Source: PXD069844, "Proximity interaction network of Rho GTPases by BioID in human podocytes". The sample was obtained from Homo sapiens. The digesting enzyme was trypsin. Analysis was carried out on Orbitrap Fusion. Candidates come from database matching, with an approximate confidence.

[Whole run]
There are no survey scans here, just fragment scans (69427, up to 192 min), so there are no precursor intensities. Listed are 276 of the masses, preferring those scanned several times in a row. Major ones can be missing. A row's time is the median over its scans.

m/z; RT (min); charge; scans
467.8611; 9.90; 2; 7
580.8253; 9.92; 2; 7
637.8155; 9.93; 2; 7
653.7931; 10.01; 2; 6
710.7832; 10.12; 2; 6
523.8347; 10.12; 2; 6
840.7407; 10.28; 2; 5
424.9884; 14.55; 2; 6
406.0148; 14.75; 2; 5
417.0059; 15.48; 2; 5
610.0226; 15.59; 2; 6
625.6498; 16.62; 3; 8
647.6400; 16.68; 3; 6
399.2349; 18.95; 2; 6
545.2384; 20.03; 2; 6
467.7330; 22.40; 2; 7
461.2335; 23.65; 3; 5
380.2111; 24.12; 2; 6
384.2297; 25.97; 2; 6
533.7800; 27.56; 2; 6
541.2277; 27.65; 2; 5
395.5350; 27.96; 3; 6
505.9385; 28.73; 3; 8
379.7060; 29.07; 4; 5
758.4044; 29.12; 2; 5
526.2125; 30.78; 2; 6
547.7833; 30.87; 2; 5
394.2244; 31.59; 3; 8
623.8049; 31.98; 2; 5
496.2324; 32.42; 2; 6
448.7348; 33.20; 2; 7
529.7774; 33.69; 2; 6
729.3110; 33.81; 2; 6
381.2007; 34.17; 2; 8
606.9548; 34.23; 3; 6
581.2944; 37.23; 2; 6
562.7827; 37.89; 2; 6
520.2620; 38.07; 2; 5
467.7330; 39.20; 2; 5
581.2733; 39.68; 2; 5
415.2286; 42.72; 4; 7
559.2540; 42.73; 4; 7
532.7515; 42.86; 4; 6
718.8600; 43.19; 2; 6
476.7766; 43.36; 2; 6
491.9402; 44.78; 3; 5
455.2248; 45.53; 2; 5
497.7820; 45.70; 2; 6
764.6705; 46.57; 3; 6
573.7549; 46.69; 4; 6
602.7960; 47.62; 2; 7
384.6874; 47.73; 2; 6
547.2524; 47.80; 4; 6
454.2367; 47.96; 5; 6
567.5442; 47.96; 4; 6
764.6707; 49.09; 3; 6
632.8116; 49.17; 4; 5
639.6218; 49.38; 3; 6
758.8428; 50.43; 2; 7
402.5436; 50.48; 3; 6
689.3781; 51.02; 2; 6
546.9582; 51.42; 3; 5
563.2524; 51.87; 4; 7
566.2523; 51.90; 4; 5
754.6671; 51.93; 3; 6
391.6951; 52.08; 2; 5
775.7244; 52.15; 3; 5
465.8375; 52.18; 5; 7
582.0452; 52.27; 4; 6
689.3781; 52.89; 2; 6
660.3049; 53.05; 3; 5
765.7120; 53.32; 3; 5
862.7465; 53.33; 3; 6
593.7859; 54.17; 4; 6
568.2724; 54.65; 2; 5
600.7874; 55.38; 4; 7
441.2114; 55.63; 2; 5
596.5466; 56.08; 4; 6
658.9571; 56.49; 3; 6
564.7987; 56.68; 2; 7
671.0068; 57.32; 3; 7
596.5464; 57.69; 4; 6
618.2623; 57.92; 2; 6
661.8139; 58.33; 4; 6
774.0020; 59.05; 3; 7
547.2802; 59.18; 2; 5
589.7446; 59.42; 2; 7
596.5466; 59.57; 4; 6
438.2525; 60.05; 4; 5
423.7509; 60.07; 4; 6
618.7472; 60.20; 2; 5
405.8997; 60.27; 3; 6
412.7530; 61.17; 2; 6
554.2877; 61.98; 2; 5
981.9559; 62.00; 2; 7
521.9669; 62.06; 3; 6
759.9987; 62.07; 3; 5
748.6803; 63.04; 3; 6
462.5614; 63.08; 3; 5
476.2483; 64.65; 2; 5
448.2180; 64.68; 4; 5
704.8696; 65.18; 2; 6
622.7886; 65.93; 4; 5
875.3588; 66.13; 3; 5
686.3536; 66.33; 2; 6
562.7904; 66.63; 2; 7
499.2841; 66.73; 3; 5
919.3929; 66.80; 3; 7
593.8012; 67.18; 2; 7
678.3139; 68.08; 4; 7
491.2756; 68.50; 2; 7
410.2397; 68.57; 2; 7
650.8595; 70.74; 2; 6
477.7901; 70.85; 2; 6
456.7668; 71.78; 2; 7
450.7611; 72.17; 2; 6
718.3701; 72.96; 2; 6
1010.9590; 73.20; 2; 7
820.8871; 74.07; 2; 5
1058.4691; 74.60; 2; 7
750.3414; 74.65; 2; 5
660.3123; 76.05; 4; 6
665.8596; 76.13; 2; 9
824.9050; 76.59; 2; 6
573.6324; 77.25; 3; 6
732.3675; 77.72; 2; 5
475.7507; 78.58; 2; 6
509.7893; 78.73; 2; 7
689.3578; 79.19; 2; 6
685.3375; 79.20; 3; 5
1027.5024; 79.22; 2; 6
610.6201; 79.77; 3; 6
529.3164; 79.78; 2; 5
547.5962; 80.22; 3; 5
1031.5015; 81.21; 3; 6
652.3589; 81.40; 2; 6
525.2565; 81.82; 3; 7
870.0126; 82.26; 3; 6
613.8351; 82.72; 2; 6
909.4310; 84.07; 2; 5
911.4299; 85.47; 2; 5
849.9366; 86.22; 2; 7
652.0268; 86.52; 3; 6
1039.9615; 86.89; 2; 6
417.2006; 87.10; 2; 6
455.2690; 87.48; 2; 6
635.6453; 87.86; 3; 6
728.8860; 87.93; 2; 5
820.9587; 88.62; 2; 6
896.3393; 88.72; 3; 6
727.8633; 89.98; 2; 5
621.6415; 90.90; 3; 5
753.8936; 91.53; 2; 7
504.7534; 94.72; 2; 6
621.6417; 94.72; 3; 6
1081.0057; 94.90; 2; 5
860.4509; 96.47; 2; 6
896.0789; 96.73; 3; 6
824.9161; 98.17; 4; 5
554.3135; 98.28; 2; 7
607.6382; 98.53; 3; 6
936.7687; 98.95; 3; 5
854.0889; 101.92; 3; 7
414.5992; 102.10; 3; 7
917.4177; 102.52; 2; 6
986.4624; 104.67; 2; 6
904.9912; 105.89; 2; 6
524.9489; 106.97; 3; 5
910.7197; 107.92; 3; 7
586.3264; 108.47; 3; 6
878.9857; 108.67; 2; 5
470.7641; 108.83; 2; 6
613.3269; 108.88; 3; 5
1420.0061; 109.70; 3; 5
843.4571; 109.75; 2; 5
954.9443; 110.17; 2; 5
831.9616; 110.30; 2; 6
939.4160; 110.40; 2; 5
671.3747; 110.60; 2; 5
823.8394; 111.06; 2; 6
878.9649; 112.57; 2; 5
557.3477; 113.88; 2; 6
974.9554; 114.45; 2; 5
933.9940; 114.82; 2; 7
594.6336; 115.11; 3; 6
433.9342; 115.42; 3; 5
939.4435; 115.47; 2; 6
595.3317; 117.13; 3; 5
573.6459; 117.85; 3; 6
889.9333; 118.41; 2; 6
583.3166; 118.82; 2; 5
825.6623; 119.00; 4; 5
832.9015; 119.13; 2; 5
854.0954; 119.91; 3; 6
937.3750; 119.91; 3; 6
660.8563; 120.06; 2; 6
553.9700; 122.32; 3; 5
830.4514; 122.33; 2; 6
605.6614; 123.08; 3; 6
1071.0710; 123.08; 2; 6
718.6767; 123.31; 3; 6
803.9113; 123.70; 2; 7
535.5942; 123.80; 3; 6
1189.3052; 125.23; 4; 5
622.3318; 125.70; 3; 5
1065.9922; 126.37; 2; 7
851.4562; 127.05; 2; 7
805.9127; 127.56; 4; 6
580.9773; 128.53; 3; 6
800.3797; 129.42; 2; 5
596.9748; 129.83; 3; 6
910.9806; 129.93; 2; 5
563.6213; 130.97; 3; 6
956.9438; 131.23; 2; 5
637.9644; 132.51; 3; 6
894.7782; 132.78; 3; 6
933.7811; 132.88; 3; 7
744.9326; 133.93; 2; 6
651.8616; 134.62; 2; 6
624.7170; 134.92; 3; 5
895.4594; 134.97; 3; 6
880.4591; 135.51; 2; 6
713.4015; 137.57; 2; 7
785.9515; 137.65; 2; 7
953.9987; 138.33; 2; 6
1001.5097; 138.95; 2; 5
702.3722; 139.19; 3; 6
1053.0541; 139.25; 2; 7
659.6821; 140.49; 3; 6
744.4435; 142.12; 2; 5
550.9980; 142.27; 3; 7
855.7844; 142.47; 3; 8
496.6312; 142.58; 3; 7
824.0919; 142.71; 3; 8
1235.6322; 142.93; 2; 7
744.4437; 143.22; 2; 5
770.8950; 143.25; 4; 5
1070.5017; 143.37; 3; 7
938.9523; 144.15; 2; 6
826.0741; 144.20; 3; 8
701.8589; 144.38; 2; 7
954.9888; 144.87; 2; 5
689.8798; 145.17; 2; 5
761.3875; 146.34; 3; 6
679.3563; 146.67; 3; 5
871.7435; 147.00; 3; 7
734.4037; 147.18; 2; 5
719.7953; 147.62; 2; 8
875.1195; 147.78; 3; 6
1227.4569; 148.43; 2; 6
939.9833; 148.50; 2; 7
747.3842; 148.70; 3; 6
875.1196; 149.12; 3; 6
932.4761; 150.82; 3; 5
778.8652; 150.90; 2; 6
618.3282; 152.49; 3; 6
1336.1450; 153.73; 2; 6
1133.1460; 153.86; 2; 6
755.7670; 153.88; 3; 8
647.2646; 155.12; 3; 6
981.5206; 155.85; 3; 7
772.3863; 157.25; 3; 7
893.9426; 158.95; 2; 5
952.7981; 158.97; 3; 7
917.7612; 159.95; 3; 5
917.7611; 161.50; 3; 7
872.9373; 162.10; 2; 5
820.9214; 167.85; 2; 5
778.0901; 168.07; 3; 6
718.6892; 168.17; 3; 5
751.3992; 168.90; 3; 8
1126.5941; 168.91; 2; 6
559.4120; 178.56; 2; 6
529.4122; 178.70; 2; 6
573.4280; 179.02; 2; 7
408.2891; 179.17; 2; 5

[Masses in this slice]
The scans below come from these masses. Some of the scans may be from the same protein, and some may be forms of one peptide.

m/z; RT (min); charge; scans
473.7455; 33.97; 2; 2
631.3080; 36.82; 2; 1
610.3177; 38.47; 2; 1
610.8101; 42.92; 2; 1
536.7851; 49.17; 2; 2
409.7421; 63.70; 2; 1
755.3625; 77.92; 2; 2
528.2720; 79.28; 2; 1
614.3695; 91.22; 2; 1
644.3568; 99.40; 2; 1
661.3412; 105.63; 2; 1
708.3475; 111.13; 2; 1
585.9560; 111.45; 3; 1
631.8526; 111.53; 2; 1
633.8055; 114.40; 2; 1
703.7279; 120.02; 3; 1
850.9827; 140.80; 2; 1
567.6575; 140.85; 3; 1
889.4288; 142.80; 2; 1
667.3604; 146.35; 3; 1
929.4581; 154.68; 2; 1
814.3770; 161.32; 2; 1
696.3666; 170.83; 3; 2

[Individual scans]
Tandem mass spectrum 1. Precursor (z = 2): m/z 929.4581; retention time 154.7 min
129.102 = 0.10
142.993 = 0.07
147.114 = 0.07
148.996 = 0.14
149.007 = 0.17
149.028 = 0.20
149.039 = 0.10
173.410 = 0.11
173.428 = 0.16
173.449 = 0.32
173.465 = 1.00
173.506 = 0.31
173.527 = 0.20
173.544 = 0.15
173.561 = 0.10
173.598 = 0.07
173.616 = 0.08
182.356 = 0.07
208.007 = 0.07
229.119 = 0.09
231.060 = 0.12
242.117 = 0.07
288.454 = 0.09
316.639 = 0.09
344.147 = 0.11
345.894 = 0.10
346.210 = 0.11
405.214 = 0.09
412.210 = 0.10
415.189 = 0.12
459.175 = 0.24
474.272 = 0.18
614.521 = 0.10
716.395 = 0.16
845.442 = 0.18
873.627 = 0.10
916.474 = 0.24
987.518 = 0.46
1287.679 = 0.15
Top hit: DDIDLDALAAEIEGAGAAK
Assignment confidence: 0.99
Protein: Eukaryotic translation initiation factor 5B (EIF5B, O60841)
Peak labels: 147.114: y1, 346.210: y4, 474.272: y6, 716.395: y8, 845.442: y9, 916.474: y10, 987.518: y11, 231.060: b2, 344.147: b3, 459.175: b4, 129.102: y1-18

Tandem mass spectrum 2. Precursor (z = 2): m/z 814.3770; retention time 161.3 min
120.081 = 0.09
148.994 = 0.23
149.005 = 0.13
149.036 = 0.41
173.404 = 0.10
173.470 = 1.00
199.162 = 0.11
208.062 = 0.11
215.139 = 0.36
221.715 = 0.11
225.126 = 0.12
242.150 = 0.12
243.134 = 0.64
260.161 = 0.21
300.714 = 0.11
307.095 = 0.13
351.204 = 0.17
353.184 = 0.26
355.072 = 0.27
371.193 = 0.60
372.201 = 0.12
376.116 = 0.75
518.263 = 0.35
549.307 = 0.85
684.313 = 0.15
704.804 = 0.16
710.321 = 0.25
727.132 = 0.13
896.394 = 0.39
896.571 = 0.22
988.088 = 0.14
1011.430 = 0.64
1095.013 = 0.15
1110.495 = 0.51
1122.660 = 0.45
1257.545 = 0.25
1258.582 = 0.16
Top hit: (fo)-TIQFVDWC(cm)PTGFK
Assignment confidence: 0.85
Protein: Tubulin alpha-1C chain (TUBA1C, Q9BQE3) (or a close relative)
Peak labels: 351.204: y3, 549.307: y5, 710.321: y6, 896.394: y7, 1011.430: y8, 1110.495: y9, 243.134: b2, 371.193: b3, 518.263: b4, 684.313: y11-18^2+, 225.126: b2-18, 353.184: b3-18, 215.139: a2, 242.150: internal-IQ, 120.081: immonium F

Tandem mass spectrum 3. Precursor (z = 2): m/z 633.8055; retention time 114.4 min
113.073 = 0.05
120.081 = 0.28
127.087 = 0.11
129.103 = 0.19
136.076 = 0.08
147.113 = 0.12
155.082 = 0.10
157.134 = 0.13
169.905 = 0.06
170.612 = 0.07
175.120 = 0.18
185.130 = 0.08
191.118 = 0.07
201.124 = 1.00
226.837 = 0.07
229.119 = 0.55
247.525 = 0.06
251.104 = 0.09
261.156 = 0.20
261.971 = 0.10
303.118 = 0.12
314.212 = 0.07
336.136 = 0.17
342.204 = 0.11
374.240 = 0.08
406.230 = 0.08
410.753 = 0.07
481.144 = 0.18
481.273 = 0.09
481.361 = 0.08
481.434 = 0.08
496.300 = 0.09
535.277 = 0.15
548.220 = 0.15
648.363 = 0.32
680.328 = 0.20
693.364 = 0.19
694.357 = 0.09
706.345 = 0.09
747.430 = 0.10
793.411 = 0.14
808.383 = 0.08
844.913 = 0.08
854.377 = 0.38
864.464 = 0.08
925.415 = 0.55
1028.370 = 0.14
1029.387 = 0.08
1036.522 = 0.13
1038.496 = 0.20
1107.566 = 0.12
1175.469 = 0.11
Top hit: DIIAC(cm)GFDINK
Assignment confidence: 0.99
Protein: Tryptophan--tRNA ligase, cytoplasmic (WARS1, P23381)
Peak labels: 147.113: y1, 261.156: y2, 374.240: y3, 693.364: y6, 854.377: y7, 925.415: y8, 1038.496: y9, 229.119: b2, 342.204: b3, 129.103: y1-18, 201.124: a2, 314.212: a3, 157.134: internal-IA-28, 185.130: internal-IA, 481.144: internal-C(cm)GFD, 120.081: immonium F

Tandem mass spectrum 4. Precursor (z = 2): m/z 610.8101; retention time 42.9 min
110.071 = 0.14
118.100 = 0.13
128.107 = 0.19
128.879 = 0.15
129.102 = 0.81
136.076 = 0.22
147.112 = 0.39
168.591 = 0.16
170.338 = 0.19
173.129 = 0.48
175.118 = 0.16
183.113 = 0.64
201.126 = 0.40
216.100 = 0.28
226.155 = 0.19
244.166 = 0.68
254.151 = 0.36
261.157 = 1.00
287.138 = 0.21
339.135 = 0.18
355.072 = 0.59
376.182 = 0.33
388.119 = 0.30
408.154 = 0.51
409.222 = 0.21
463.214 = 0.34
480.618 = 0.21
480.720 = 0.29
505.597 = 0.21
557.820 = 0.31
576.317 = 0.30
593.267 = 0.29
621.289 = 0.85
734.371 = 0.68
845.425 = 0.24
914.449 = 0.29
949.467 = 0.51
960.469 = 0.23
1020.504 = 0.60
Top hit: VTASQLSASN(deam)NK
Assignment confidence: 0.90
Lower-ranked matches: VTASQLSASNN(deam)K (0.10)
Protein: Serine/threonine-protein kinase MRCK alpha (CDC42BPA, Q5VT25)
Peak labels (top candidate): 147.112: y1, 261.157: y2, 376.182: y3, 463.214: y4, 621.289: y6, 734.371: y7, 949.467: y9, 1020.504: y10, 201.126: b2, 845.425: b9, 960.469: b10, 129.102: y1-18, 183.113: b2-18, 254.151: b3-18, 173.129: a2, 244.166: a3, 216.100: internal-SQ, 287.138: internal-ASQ

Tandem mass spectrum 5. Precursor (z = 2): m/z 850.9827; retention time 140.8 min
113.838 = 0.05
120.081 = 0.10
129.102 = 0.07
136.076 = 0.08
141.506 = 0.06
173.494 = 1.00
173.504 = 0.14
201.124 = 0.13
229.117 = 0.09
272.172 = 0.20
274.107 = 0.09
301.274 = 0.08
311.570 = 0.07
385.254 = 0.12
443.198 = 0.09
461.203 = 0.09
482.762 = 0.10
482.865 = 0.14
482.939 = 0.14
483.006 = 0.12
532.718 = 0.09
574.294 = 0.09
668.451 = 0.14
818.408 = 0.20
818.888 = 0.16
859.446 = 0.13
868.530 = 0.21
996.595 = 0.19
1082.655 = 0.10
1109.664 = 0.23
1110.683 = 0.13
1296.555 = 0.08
Top hit: EVYSILQAEGILLPR
Assignment confidence: 0.99
Protein: Inositol hexakisphosphate and diphosphoinositol-pentakisphosphate kinase 2 (PPIP5K2, O43314)
Peak labels: 272.172: y2, 385.254: y3, 668.451: y6, 868.530: y8, 996.595: y9, 1109.664: y10, 229.117: b2, 461.203: b4-18, 574.294: b5-18, 201.124: a2, 136.076: immonium Y

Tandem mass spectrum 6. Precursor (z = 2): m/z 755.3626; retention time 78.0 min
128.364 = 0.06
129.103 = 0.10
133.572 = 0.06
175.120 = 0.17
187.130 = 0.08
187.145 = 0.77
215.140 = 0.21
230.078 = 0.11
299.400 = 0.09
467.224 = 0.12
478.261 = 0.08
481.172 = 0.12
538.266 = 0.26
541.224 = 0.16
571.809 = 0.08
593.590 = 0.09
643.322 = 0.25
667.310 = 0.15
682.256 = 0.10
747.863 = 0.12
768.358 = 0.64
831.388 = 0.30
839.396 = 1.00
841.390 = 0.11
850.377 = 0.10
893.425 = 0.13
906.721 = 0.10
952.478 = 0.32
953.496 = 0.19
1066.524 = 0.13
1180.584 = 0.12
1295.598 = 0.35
Top hit: TLDNNLATEAYER
Assignment confidence: 0.99
Protein: Serine/threonine-protein kinase MRCK alpha (CDC42BPA, Q5VT25)
Peak labels: 175.120: y1, 467.224: y3, 538.266: y4, 667.310: y5, 768.358: y6, 839.396: y7, 952.478: y8, 1066.524: y9, 1295.598: y11, 215.140: b2, 541.224: b5-17, 187.145: a2, 230.078: internal-DN

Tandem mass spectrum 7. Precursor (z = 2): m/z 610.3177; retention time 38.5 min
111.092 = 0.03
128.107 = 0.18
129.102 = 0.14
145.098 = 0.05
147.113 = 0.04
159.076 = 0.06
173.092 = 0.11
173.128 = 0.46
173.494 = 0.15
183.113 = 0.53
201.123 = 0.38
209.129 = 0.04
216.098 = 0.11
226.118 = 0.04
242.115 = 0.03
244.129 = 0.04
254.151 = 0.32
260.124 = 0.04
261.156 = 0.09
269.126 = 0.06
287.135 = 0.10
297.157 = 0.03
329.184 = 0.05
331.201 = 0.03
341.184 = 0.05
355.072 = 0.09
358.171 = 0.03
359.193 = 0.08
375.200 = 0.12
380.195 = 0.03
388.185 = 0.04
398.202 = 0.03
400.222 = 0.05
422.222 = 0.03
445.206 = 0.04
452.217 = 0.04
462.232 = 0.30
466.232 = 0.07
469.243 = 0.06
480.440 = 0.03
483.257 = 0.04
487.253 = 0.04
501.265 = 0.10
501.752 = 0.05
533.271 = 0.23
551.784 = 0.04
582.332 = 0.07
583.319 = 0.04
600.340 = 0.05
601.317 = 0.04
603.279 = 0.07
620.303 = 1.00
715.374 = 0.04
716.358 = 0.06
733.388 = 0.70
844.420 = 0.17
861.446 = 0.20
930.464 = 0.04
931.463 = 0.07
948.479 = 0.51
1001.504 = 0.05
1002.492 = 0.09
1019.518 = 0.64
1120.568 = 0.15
Relative to scan 4, this peptide measures about 0.98 Da lighter. Shared peaks include that scan's b2, y1 and y2. Shifted by that mass: scan 4's y3 to 375.200, y4 to 462.232, y6 to 620.303, y7 to 733.388, y9 to 948.479.
Top hit: VTASQLSASNNK
Assignment confidence: 0.99
Protein: Serine/threonine-protein kinase MRCK alpha (CDC42BPA, Q5VT25)
Peak labels: 147.113: y1, 261.156: y2, 375.200: y3, 462.232: y4, 533.271: y5, 620.303: y6, 733.388: y7, 861.446: y8, 948.479: y9, 1019.518: y10, 1120.568: y11, 201.123: b2, 359.193: b4, 487.253: b5, 600.340: b6, 129.102: y1-18, 244.129: y2-17, 358.171: y3-17, 445.206: y4-17, 603.279: y6-17, 715.374: y7-18, 716.358: y7-17, 844.420: y8-17, 422.222: y8-18^2+, 930.464: y9-18, 466.232: y9-17^2+, 1001.504: y10-18, 1002.492: y10-17, 501.752: y10-17^2+, 551.784: y11-18^2+, 183.113: b2-18, 254.151: b3-18, 341.184: b4-18, 469.243: b5-18, 582.332: b6-18, 173.128: a2, 331.201: a4, 601.317: parent-18^2+, 145.098: internal-TA-28, 159.076: internal-AS, 173.092: internal-TA, 216.098: internal-SQ, 242.115: internal-TAS-18, 260.124: internal-TAS, 269.126: internal-ASQ-18, 287.135: internal-ASQ, 329.184: internal-SQL, 388.185: internal-TASQ, 400.222: internal-ASQL

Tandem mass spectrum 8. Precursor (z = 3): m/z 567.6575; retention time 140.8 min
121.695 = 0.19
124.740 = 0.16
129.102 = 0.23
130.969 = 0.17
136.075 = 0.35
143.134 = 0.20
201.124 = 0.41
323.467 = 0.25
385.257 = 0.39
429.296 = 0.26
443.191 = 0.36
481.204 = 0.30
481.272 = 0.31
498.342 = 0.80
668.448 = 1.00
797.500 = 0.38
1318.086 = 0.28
Top hit: EVYSILQAEGILLPR
Assignment confidence: 0.90
Protein: Inositol hexakisphosphate and diphosphoinositol-pentakisphosphate kinase 2 (PPIP5K2, O43314)
Peak labels: 385.257: y3, 498.342: y4, 668.448: y6, 797.500: y7, 201.124: a2, 136.075: immonium Y

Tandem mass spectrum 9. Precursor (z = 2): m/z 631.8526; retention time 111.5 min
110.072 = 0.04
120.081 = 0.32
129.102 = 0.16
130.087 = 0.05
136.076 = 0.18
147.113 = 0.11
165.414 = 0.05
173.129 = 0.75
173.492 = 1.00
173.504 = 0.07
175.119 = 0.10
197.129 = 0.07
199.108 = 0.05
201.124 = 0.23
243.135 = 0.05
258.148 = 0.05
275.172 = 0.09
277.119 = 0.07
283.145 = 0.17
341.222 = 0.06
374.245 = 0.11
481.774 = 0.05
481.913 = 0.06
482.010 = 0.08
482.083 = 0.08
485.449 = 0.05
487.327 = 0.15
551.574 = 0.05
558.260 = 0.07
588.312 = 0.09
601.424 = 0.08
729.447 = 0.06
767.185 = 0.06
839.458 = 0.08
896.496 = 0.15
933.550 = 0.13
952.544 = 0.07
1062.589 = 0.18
Top hit: SIEGFEILVQK
Assignment confidence: 0.99
Protein: Myotubularin (MTM1, Q13496)
Peak labels: 147.113: y1, 275.172: y2, 374.245: y3, 487.327: y4, 729.447: y6, 933.550: y8, 1062.589: y9, 201.124: b2, 129.102: y1-18, 130.087: y1-17, 258.148: y2-17, 173.129: a2, 243.135: internal-IE, 277.119: internal-FE, 341.222: internal-LVQ, 120.081: immonium F

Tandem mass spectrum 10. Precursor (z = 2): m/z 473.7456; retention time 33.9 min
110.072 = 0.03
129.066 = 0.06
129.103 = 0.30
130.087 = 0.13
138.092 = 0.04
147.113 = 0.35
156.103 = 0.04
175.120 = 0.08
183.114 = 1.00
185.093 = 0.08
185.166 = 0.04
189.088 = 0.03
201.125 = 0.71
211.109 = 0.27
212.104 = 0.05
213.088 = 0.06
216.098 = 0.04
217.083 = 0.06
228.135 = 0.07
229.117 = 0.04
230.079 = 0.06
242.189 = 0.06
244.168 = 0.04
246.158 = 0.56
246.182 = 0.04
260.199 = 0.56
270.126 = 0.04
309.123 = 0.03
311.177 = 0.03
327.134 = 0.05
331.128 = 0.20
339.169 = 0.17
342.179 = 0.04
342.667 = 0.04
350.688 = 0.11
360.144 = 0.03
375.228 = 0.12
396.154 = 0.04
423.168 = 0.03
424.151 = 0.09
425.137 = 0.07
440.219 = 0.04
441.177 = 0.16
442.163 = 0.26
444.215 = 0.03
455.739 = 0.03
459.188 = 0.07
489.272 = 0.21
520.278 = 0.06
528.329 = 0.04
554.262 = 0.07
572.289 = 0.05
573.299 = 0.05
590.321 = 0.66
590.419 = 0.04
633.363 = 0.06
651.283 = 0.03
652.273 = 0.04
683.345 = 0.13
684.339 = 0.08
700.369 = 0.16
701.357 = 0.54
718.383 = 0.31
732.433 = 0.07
Top hit: EVQTNDLK
Assignment confidence: 0.99
Protein: Small ribosomal subunit protein eS1 (RPS3A, P61247)
Peak labels: 147.113: y1, 260.199: y2, 375.228: y3, 489.272: y4, 590.321: y5, 718.383: y6, 229.117: b2, 129.103: y1-18, 130.087: y1-17, 242.189: y2-18, 573.299: y5-17, 700.369: y6-18, 701.357: y6-17, 350.688: y6-18^2+, 211.109: b2-18, 339.169: b3-18, 440.219: b4-18, 554.262: b5-18, 201.125: a2, 216.098: internal-TN, 228.135: internal-VQ, 230.079: internal-ND, 331.128: internal-TND, 444.215: internal-TNDL, 459.188: internal-QTND

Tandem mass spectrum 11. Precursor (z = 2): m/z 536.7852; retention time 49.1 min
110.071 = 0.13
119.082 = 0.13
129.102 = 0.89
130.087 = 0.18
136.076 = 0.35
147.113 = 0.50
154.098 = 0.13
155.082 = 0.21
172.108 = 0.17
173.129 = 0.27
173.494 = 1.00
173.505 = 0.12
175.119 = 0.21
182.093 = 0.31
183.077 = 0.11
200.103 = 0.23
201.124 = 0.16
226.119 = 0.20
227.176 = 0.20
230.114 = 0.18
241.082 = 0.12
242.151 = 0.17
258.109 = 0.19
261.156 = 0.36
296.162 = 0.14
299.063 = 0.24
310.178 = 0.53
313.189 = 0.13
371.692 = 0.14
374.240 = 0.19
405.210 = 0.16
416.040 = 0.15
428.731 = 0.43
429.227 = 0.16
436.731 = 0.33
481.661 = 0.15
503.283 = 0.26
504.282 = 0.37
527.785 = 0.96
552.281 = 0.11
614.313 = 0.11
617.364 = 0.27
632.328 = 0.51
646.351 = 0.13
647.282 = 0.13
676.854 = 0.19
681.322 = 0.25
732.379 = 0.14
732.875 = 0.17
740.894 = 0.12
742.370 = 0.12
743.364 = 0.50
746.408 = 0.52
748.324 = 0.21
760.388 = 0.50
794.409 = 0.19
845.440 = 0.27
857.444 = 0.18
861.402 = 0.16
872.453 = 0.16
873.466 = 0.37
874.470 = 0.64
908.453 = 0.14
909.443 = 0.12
Top hit: QAIQEELNK
Assignment confidence: 0.99
Protein: Serine/threonine-protein kinase MRCK alpha (CDC42BPA, Q5VT25)
Peak labels: 147.113: y1, 261.156: y2, 374.240: y3, 503.283: y4, 632.328: y5, 760.388: y6, 873.466: y7, 200.103: b2, 313.189: b3, 129.102: y1-18, 130.087: y1-17, 614.313: y5-18, 742.370: y6-18, 743.364: y6-17, 371.692: y6-18^2+, 182.093: b2-18, 183.077: b2-17, 296.162: b3-17, 552.281: b5-18, 681.322: b6-18, 794.409: b7-18, 908.453: b8-18, 172.108: a2, 527.785: parent-18^2+, 230.114: internal-QE-28, 242.151: internal-IQ, 258.109: internal-QE

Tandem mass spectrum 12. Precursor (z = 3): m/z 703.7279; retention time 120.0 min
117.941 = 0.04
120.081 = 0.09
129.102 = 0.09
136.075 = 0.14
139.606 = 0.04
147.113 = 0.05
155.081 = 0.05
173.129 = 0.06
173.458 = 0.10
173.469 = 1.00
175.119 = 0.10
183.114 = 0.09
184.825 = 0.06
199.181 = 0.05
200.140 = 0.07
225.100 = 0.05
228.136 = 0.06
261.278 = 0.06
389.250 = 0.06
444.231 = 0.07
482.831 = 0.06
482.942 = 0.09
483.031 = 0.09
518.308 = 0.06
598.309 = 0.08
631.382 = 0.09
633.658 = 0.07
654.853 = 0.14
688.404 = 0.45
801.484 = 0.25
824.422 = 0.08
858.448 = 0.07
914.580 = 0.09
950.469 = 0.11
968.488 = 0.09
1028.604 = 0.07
Top hit: VRPLN(deam)NEGSLNLLGLETIR
Assignment confidence: 0.45
Lower-ranked matches: VRPLNN(deam)EGSLNLLGLETIR (0.45)
Protein: Serine/threonine-protein kinase MRCK alpha (CDC42BPA, Q5VT25)
Peak labels (top candidate): 175.119: y1, 389.250: y3, 631.382: y5, 688.404: y6, 801.484: y7, 914.580: y8, 1028.604: y9, 824.422: b7, 968.488: b9, 598.309: b11^2+, 654.853: b12^2+, 120.081: b2-17^2+, 950.469: b9-18, 200.140: internal-LN-28, 228.136: internal-LN

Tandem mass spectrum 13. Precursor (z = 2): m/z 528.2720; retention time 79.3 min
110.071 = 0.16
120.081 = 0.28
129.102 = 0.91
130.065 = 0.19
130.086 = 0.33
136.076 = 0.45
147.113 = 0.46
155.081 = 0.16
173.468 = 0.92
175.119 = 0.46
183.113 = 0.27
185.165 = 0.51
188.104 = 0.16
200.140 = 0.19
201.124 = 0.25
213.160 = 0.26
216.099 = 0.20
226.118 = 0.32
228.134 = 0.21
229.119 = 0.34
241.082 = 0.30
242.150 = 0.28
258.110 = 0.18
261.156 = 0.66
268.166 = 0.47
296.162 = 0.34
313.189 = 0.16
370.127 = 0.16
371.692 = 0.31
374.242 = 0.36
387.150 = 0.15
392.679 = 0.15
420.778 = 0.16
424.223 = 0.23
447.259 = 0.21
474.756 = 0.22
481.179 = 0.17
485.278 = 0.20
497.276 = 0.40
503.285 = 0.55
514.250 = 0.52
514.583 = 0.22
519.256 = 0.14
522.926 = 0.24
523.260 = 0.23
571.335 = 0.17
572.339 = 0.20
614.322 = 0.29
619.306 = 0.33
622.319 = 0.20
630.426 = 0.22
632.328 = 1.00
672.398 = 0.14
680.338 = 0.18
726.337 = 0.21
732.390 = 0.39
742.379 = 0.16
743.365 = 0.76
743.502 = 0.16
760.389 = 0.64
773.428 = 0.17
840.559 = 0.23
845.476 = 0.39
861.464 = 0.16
Compared with scan 11, the neutral mass is about 17.03 Da lighter. Recurring here: scan 11's y1, y2, y3, y4, y5 and y6. Moved by the same mass: scan 11's b3 to 296.162.
Top hit: (pyro)-QAIQEELNK
Assignment confidence: 0.99
Protein: Serine/threonine-protein kinase MRCK alpha (CDC42BPA, Q5VT25)
Peak labels: 147.113: y1, 261.156: y2, 374.242: y3, 503.285: y4, 632.328: y5, 760.389: y6, 296.162: b3, 424.223: b4, 129.102: y1-18, 130.086: y1-17, 485.278: y4-18, 614.322: y5-18, 742.379: y6-18, 743.365: y6-17, 371.692: y6-18^2+, 155.081: a2, 268.166: a3, 313.189: internal-AIQ, 387.150: internal-QEE

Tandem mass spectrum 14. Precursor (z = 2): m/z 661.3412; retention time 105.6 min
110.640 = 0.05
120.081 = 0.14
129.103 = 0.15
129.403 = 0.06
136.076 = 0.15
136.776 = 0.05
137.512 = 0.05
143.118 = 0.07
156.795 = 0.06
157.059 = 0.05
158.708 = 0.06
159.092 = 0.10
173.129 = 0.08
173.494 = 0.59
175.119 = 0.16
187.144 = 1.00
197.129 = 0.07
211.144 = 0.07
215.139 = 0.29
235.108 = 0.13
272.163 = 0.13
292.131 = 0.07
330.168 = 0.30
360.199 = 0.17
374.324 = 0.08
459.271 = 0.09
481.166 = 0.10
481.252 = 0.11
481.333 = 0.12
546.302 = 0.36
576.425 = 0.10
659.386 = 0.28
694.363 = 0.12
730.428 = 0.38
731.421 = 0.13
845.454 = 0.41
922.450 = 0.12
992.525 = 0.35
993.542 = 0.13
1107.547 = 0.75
Top hit: TLDFDALSVGQR
Assignment confidence: 0.99
Protein: Isoform LCRMP-4 of Dihydropyrimidinase-related protein 3 (DPYSL3, Q14195-2)
Peak labels: 175.119: y1, 360.199: y3, 459.271: y4, 546.302: y5, 659.386: y6, 730.428: y7, 845.454: y8, 992.525: y9, 1107.547: y10, 215.139: b2, 330.168: b3, 197.129: b2-18, 187.144: a2, 272.163: internal-ALS, 120.081: immonium F

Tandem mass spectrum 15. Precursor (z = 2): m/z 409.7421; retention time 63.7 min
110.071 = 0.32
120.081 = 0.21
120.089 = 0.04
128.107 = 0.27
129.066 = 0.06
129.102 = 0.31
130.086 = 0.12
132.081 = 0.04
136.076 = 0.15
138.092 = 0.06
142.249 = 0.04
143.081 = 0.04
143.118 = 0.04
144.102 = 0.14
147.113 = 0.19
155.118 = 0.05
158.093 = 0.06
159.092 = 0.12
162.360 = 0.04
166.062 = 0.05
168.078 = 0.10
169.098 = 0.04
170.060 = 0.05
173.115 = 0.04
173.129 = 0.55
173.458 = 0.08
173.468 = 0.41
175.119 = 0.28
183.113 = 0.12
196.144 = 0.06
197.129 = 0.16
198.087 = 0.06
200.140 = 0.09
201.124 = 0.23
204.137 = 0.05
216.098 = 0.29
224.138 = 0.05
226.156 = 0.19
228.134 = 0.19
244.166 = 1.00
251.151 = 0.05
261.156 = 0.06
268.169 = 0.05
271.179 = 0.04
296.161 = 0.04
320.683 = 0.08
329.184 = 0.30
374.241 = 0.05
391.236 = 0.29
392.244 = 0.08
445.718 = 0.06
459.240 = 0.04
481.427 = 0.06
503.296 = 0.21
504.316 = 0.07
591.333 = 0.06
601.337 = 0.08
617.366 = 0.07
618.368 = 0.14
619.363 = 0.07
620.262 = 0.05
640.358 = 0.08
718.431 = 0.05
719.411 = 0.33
Top hit: VTNIFPK
Assignment confidence: 0.99
Protein: Dolichyl-diphosphooligosaccharide--protein glycosyltransferase subunit STT3B (STT3B, Q8TCJ2)
Peak labels: 147.113: y1, 244.166: y2, 391.236: y3, 504.316: y4, 618.368: y5, 719.411: y6, 201.124: b2, 129.102: y1-18, 130.086: y1-17, 226.156: y2-18, 601.337: y5-17, 183.113: b2-18, 173.129: a2, 329.184: internal-TNI, 120.081: immonium F

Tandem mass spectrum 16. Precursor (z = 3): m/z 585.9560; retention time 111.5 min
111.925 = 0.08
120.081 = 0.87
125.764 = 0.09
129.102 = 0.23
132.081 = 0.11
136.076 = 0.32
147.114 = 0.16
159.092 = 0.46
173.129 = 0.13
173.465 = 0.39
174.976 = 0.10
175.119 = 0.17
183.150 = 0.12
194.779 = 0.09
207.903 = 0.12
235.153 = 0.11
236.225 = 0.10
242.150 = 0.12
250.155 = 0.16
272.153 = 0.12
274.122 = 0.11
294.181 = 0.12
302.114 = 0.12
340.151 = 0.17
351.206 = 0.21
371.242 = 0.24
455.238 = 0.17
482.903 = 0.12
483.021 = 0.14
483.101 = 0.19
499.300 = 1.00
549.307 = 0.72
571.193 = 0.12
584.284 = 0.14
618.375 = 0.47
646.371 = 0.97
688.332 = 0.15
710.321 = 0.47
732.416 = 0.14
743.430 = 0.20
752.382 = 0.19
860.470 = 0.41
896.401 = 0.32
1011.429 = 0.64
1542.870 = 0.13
Relative to scan 2, this peptide measures about 128.11 Da heavier. Recurring here: scan 2's y3, y5, y6, y7 and y8. Moved by the same mass: that scan's b2 to 371.242 (b3 here), b3 to 499.300 (b4 here), b4 to 646.371 (b5 here).
Top hit: RTIQFVDWC(cm)PTGFK
Assignment confidence: 0.99
Protein: Tubulin alpha-1C chain (TUBA1C, Q9BQE3) (or a close relative)
Peak labels: 147.114: y1, 294.181: y2, 351.206: y3, 549.307: y5, 710.321: y6, 896.401: y7, 1011.429: y8, 371.242: b3, 499.300: b4, 250.155: b4^2+, 646.371: b5, 860.470: b7, 129.102: y1-18, 618.375: a5, 242.150: internal-IQ, 274.122: internal-DW-28, 302.114: internal-DW, 120.081: immonium F, 159.092: immonium W

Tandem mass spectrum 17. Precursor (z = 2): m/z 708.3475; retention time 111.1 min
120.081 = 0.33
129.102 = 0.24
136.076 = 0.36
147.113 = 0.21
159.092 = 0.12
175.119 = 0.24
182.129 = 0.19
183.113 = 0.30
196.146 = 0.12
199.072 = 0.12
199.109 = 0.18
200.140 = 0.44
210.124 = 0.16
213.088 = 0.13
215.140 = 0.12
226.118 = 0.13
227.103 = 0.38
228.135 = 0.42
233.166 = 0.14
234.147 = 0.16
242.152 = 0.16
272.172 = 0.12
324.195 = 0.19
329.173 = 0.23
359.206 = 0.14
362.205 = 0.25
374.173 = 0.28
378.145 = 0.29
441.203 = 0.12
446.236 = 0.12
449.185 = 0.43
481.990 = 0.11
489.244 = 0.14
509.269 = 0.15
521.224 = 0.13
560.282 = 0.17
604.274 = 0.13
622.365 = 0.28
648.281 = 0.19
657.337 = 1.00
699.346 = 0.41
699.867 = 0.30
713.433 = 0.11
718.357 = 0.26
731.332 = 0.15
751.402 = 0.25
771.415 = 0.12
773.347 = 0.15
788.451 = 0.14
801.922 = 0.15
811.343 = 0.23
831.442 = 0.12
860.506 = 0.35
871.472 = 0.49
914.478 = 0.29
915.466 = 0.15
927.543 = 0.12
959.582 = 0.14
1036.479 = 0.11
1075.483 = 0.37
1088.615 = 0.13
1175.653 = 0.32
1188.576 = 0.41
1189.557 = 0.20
Top hit: QVLC(cm)YELFQSK
Assignment confidence: 0.99
Protein: Serine/threonine-protein kinase MRCK alpha (CDC42BPA, Q5VT25)
Peak labels: 147.113: y1, 234.147: y2, 362.205: y3, 509.269: y4, 622.365: y5, 751.402: y6, 914.478: y7, 1075.483: y8, 1188.576: y9, 228.135: b2, 129.102: y1-18, 210.124: b2-18, 324.195: b3-17, 648.281: b5-17, 1036.479: b8-18, 200.140: a2, 699.346: parent-18^2+, 120.081: immonium F, 136.076: immonium Y

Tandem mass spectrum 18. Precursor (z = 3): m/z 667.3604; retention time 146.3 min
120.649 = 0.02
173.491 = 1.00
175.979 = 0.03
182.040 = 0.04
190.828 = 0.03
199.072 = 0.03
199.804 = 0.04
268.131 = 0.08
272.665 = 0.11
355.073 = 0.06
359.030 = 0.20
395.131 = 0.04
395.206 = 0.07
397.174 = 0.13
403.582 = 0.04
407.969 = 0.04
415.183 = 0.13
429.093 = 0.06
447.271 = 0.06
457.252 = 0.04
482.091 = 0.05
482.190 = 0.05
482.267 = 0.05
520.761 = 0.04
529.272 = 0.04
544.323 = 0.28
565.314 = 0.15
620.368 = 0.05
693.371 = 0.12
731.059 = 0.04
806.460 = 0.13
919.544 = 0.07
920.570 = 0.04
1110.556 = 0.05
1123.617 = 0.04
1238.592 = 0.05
Top hit: HLKSMHSSATLIQSRFR via the M+1 peak
Assignment confidence: 0.70
Protein: Abnormal spindle-like microcephaly-associated protein (ASPM, Q8IZT6), if the peptide is right
Peak labels: 565.314: y4, 693.371: y5, 806.460: y6, 919.544: y7

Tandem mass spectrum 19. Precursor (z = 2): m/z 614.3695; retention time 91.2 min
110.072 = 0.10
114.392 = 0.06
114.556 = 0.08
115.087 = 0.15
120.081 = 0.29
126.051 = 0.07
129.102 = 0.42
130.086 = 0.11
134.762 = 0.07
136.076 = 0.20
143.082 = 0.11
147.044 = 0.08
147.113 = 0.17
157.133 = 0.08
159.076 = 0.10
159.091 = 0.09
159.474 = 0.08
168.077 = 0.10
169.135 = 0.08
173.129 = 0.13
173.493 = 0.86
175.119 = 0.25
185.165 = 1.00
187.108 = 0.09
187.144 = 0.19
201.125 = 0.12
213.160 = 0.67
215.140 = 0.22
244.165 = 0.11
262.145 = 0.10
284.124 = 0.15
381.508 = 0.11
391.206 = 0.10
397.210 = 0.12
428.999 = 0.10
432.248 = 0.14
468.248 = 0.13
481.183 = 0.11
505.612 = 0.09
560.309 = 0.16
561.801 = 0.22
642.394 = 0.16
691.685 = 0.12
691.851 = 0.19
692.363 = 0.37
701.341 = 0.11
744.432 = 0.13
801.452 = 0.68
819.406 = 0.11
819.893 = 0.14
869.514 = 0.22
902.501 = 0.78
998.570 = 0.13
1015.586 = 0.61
Top hit: LVLTGAIQVADK
Assignment confidence: 0.99
Protein: Myotubularin (MTM1, Q13496)
Peak labels: 147.113: y1, 262.145: y2, 432.248: y4, 560.309: y5, 744.432: y7, 801.452: y8, 902.501: y9, 1015.586: y10, 213.160: b2, 129.102: y1-18, 130.086: y1-17, 998.570: y10-17, 185.165: a2, 159.076: internal-TG, 187.144: internal-LT-28, 215.140: internal-LT

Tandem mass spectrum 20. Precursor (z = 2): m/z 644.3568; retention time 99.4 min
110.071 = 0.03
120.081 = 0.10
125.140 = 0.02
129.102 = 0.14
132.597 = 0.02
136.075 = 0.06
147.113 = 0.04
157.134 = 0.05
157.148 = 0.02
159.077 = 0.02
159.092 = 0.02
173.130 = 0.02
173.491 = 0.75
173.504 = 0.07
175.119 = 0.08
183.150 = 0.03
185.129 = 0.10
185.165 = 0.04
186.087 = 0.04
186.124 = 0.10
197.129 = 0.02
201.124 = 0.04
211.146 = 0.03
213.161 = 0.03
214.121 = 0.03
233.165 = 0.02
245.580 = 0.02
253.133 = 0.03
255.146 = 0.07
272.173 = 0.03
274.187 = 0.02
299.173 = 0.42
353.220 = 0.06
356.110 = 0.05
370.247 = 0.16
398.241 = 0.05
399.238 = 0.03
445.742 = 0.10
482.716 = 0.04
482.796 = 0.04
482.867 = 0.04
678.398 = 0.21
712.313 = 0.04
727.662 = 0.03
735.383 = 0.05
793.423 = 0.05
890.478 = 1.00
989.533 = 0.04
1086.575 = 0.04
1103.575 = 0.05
Top hit: LANVPDGSFLVR
Assignment confidence: 0.99
Protein: Suppressor of cytokine signaling 6 (SOCS6, O14544)
Peak labels: 175.119: y1, 274.187: y2, 678.398: y6, 793.423: y7, 890.478: y8, 445.742: y8^2+, 989.533: y9, 1103.575: y10, 185.129: b2, 299.173: b3, 398.241: b4, 370.247: y3-17, 1086.575: y10-17, 157.134: a2, 185.165: internal-LV-28, 186.087: internal-AN, 186.124: internal-NV-28, 197.129: internal-VP, 213.161: internal-LV, 214.121: internal-NV, 120.081: immonium F

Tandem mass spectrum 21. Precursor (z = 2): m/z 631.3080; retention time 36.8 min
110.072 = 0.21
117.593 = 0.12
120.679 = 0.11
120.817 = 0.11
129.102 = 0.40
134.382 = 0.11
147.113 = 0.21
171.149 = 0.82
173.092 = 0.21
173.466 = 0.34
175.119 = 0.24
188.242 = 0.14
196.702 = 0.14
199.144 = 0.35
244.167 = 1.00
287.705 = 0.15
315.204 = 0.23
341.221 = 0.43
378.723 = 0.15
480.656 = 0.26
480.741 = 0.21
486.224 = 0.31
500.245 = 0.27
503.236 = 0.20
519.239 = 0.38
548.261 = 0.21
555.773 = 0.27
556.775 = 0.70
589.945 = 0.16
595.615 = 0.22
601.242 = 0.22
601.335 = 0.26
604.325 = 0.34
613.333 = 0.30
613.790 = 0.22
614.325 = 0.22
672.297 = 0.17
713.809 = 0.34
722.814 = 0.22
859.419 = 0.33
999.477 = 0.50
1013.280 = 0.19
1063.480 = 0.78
Top hit: VVGM(ox)EESQAAPK
Assignment confidence: 0.99
Protein: Protein phosphatase Slingshot homolog 3 (SSH3, Q8TE77)
Peak labels: 147.113: y1, 244.167: y2, 315.204: y3, 601.335: y6, 859.419: y8, 1063.480: y10, 199.144: b2, 129.102: y1-18, 999.477: y10-64, 171.149: a2

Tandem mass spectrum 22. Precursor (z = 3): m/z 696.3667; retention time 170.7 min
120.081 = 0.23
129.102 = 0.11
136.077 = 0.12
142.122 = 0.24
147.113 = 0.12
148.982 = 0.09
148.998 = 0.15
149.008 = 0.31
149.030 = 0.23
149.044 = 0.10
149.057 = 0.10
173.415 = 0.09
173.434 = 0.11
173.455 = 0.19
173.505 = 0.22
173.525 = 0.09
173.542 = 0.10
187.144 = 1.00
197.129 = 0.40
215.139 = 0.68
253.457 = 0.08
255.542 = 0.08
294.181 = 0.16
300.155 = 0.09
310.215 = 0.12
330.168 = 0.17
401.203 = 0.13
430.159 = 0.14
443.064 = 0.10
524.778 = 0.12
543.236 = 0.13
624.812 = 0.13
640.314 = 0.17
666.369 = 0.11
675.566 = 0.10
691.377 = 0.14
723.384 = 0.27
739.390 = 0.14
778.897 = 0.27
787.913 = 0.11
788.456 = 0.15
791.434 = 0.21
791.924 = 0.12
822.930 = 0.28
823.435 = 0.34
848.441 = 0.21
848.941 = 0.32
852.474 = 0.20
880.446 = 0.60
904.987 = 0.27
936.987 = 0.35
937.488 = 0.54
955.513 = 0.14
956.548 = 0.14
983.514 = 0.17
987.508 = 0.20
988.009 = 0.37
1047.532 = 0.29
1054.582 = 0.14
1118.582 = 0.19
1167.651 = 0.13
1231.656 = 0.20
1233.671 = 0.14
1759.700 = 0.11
Top hit: no peptide assigned

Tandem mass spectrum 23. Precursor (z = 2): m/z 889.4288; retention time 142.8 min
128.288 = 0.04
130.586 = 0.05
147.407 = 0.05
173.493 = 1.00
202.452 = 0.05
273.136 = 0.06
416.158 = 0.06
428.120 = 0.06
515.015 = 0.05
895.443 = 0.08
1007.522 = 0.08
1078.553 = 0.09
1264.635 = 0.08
Top hit: NWDVNAALSDFEQLR
Assignment confidence: 0.60
Protein: OTU domain-containing protein 7B (OTUD7B, Q6GQQ9), if the peptide is right
Peak labels: 1007.522: y8, 1078.553: y9, 416.158: b3, 273.136: a2

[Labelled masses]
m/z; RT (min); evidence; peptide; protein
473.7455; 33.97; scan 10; EVQTNDLK; RPS3A
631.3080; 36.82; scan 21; VVGM(ox)EESQAAPK; SSH3
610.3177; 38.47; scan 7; VTASQLSASNNK; CDC42BPA
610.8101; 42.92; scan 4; VTASQLSASN(deam)NK (site uncertain); CDC42BPA
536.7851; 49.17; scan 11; QAIQEELNK; CDC42BPA
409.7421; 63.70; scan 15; VTNIFPK; STT3B
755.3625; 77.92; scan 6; TLDNNLATEAYER; CDC42BPA
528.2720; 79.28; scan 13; (pyro)-QAIQEELNK; CDC42BPA
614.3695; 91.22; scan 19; LVLTGAIQVADK; MTM1
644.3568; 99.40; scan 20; LANVPDGSFLVR; SOCS6
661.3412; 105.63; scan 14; TLDFDALSVGQR; DPYSL3
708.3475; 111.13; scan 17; QVLC(cm)YELFQSK; CDC42BPA
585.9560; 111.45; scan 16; RTIQFVDWC(cm)PTGFK; TUBA1C (or a close relative)
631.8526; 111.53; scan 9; SIEGFEILVQK; MTM1
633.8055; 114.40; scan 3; DIIAC(cm)GFDINK; WARS1
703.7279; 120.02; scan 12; VRPLN(deam)NEGSLNLLGLETIR (site uncertain); CDC42BPA
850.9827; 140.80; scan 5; EVYSILQAEGILLPR; PPIP5K2
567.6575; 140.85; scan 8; EVYSILQAEGILLPR; PPIP5K2
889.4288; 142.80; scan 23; NWDVNAALSDFEQLR (uncertain); OTUD7B, if the peptide is right
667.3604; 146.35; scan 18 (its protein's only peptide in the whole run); HLKSMHSSATLIQSRFR via the M+1 peak (uncertain); ASPM, if the peptide is right (rests on one peptide)
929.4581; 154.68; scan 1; DDIDLDALAAEIEGAGAAK; EIF5B
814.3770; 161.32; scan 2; (fo)-TIQFVDWC(cm)PTGFK; TUBA1C (or a close relative)
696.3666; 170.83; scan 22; unknown; -

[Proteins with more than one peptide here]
- Scans 2 and 16: 2 peptides of Tubulin alpha-1C chain (TUBA1C, Q9BQE3). These scans cover residues 339-352 of its 449 residues. Each could also come from a close relative.
- Scans 4, 6, 7, 11, 12, 13 and 17: 5 peptides of Serine/threonine-protein kinase MRCK alpha (CDC42BPA, Q5VT25). These scans cover residues 434-446, 894-902, 1165-1176, 1337-1347 and 1489-1507 of its 1732 residues.
- Scans 9 and 19: 2 peptides of Myotubularin (MTM1, Q13496). These scans cover residues 352-363 and 399-409 of its 603 residues.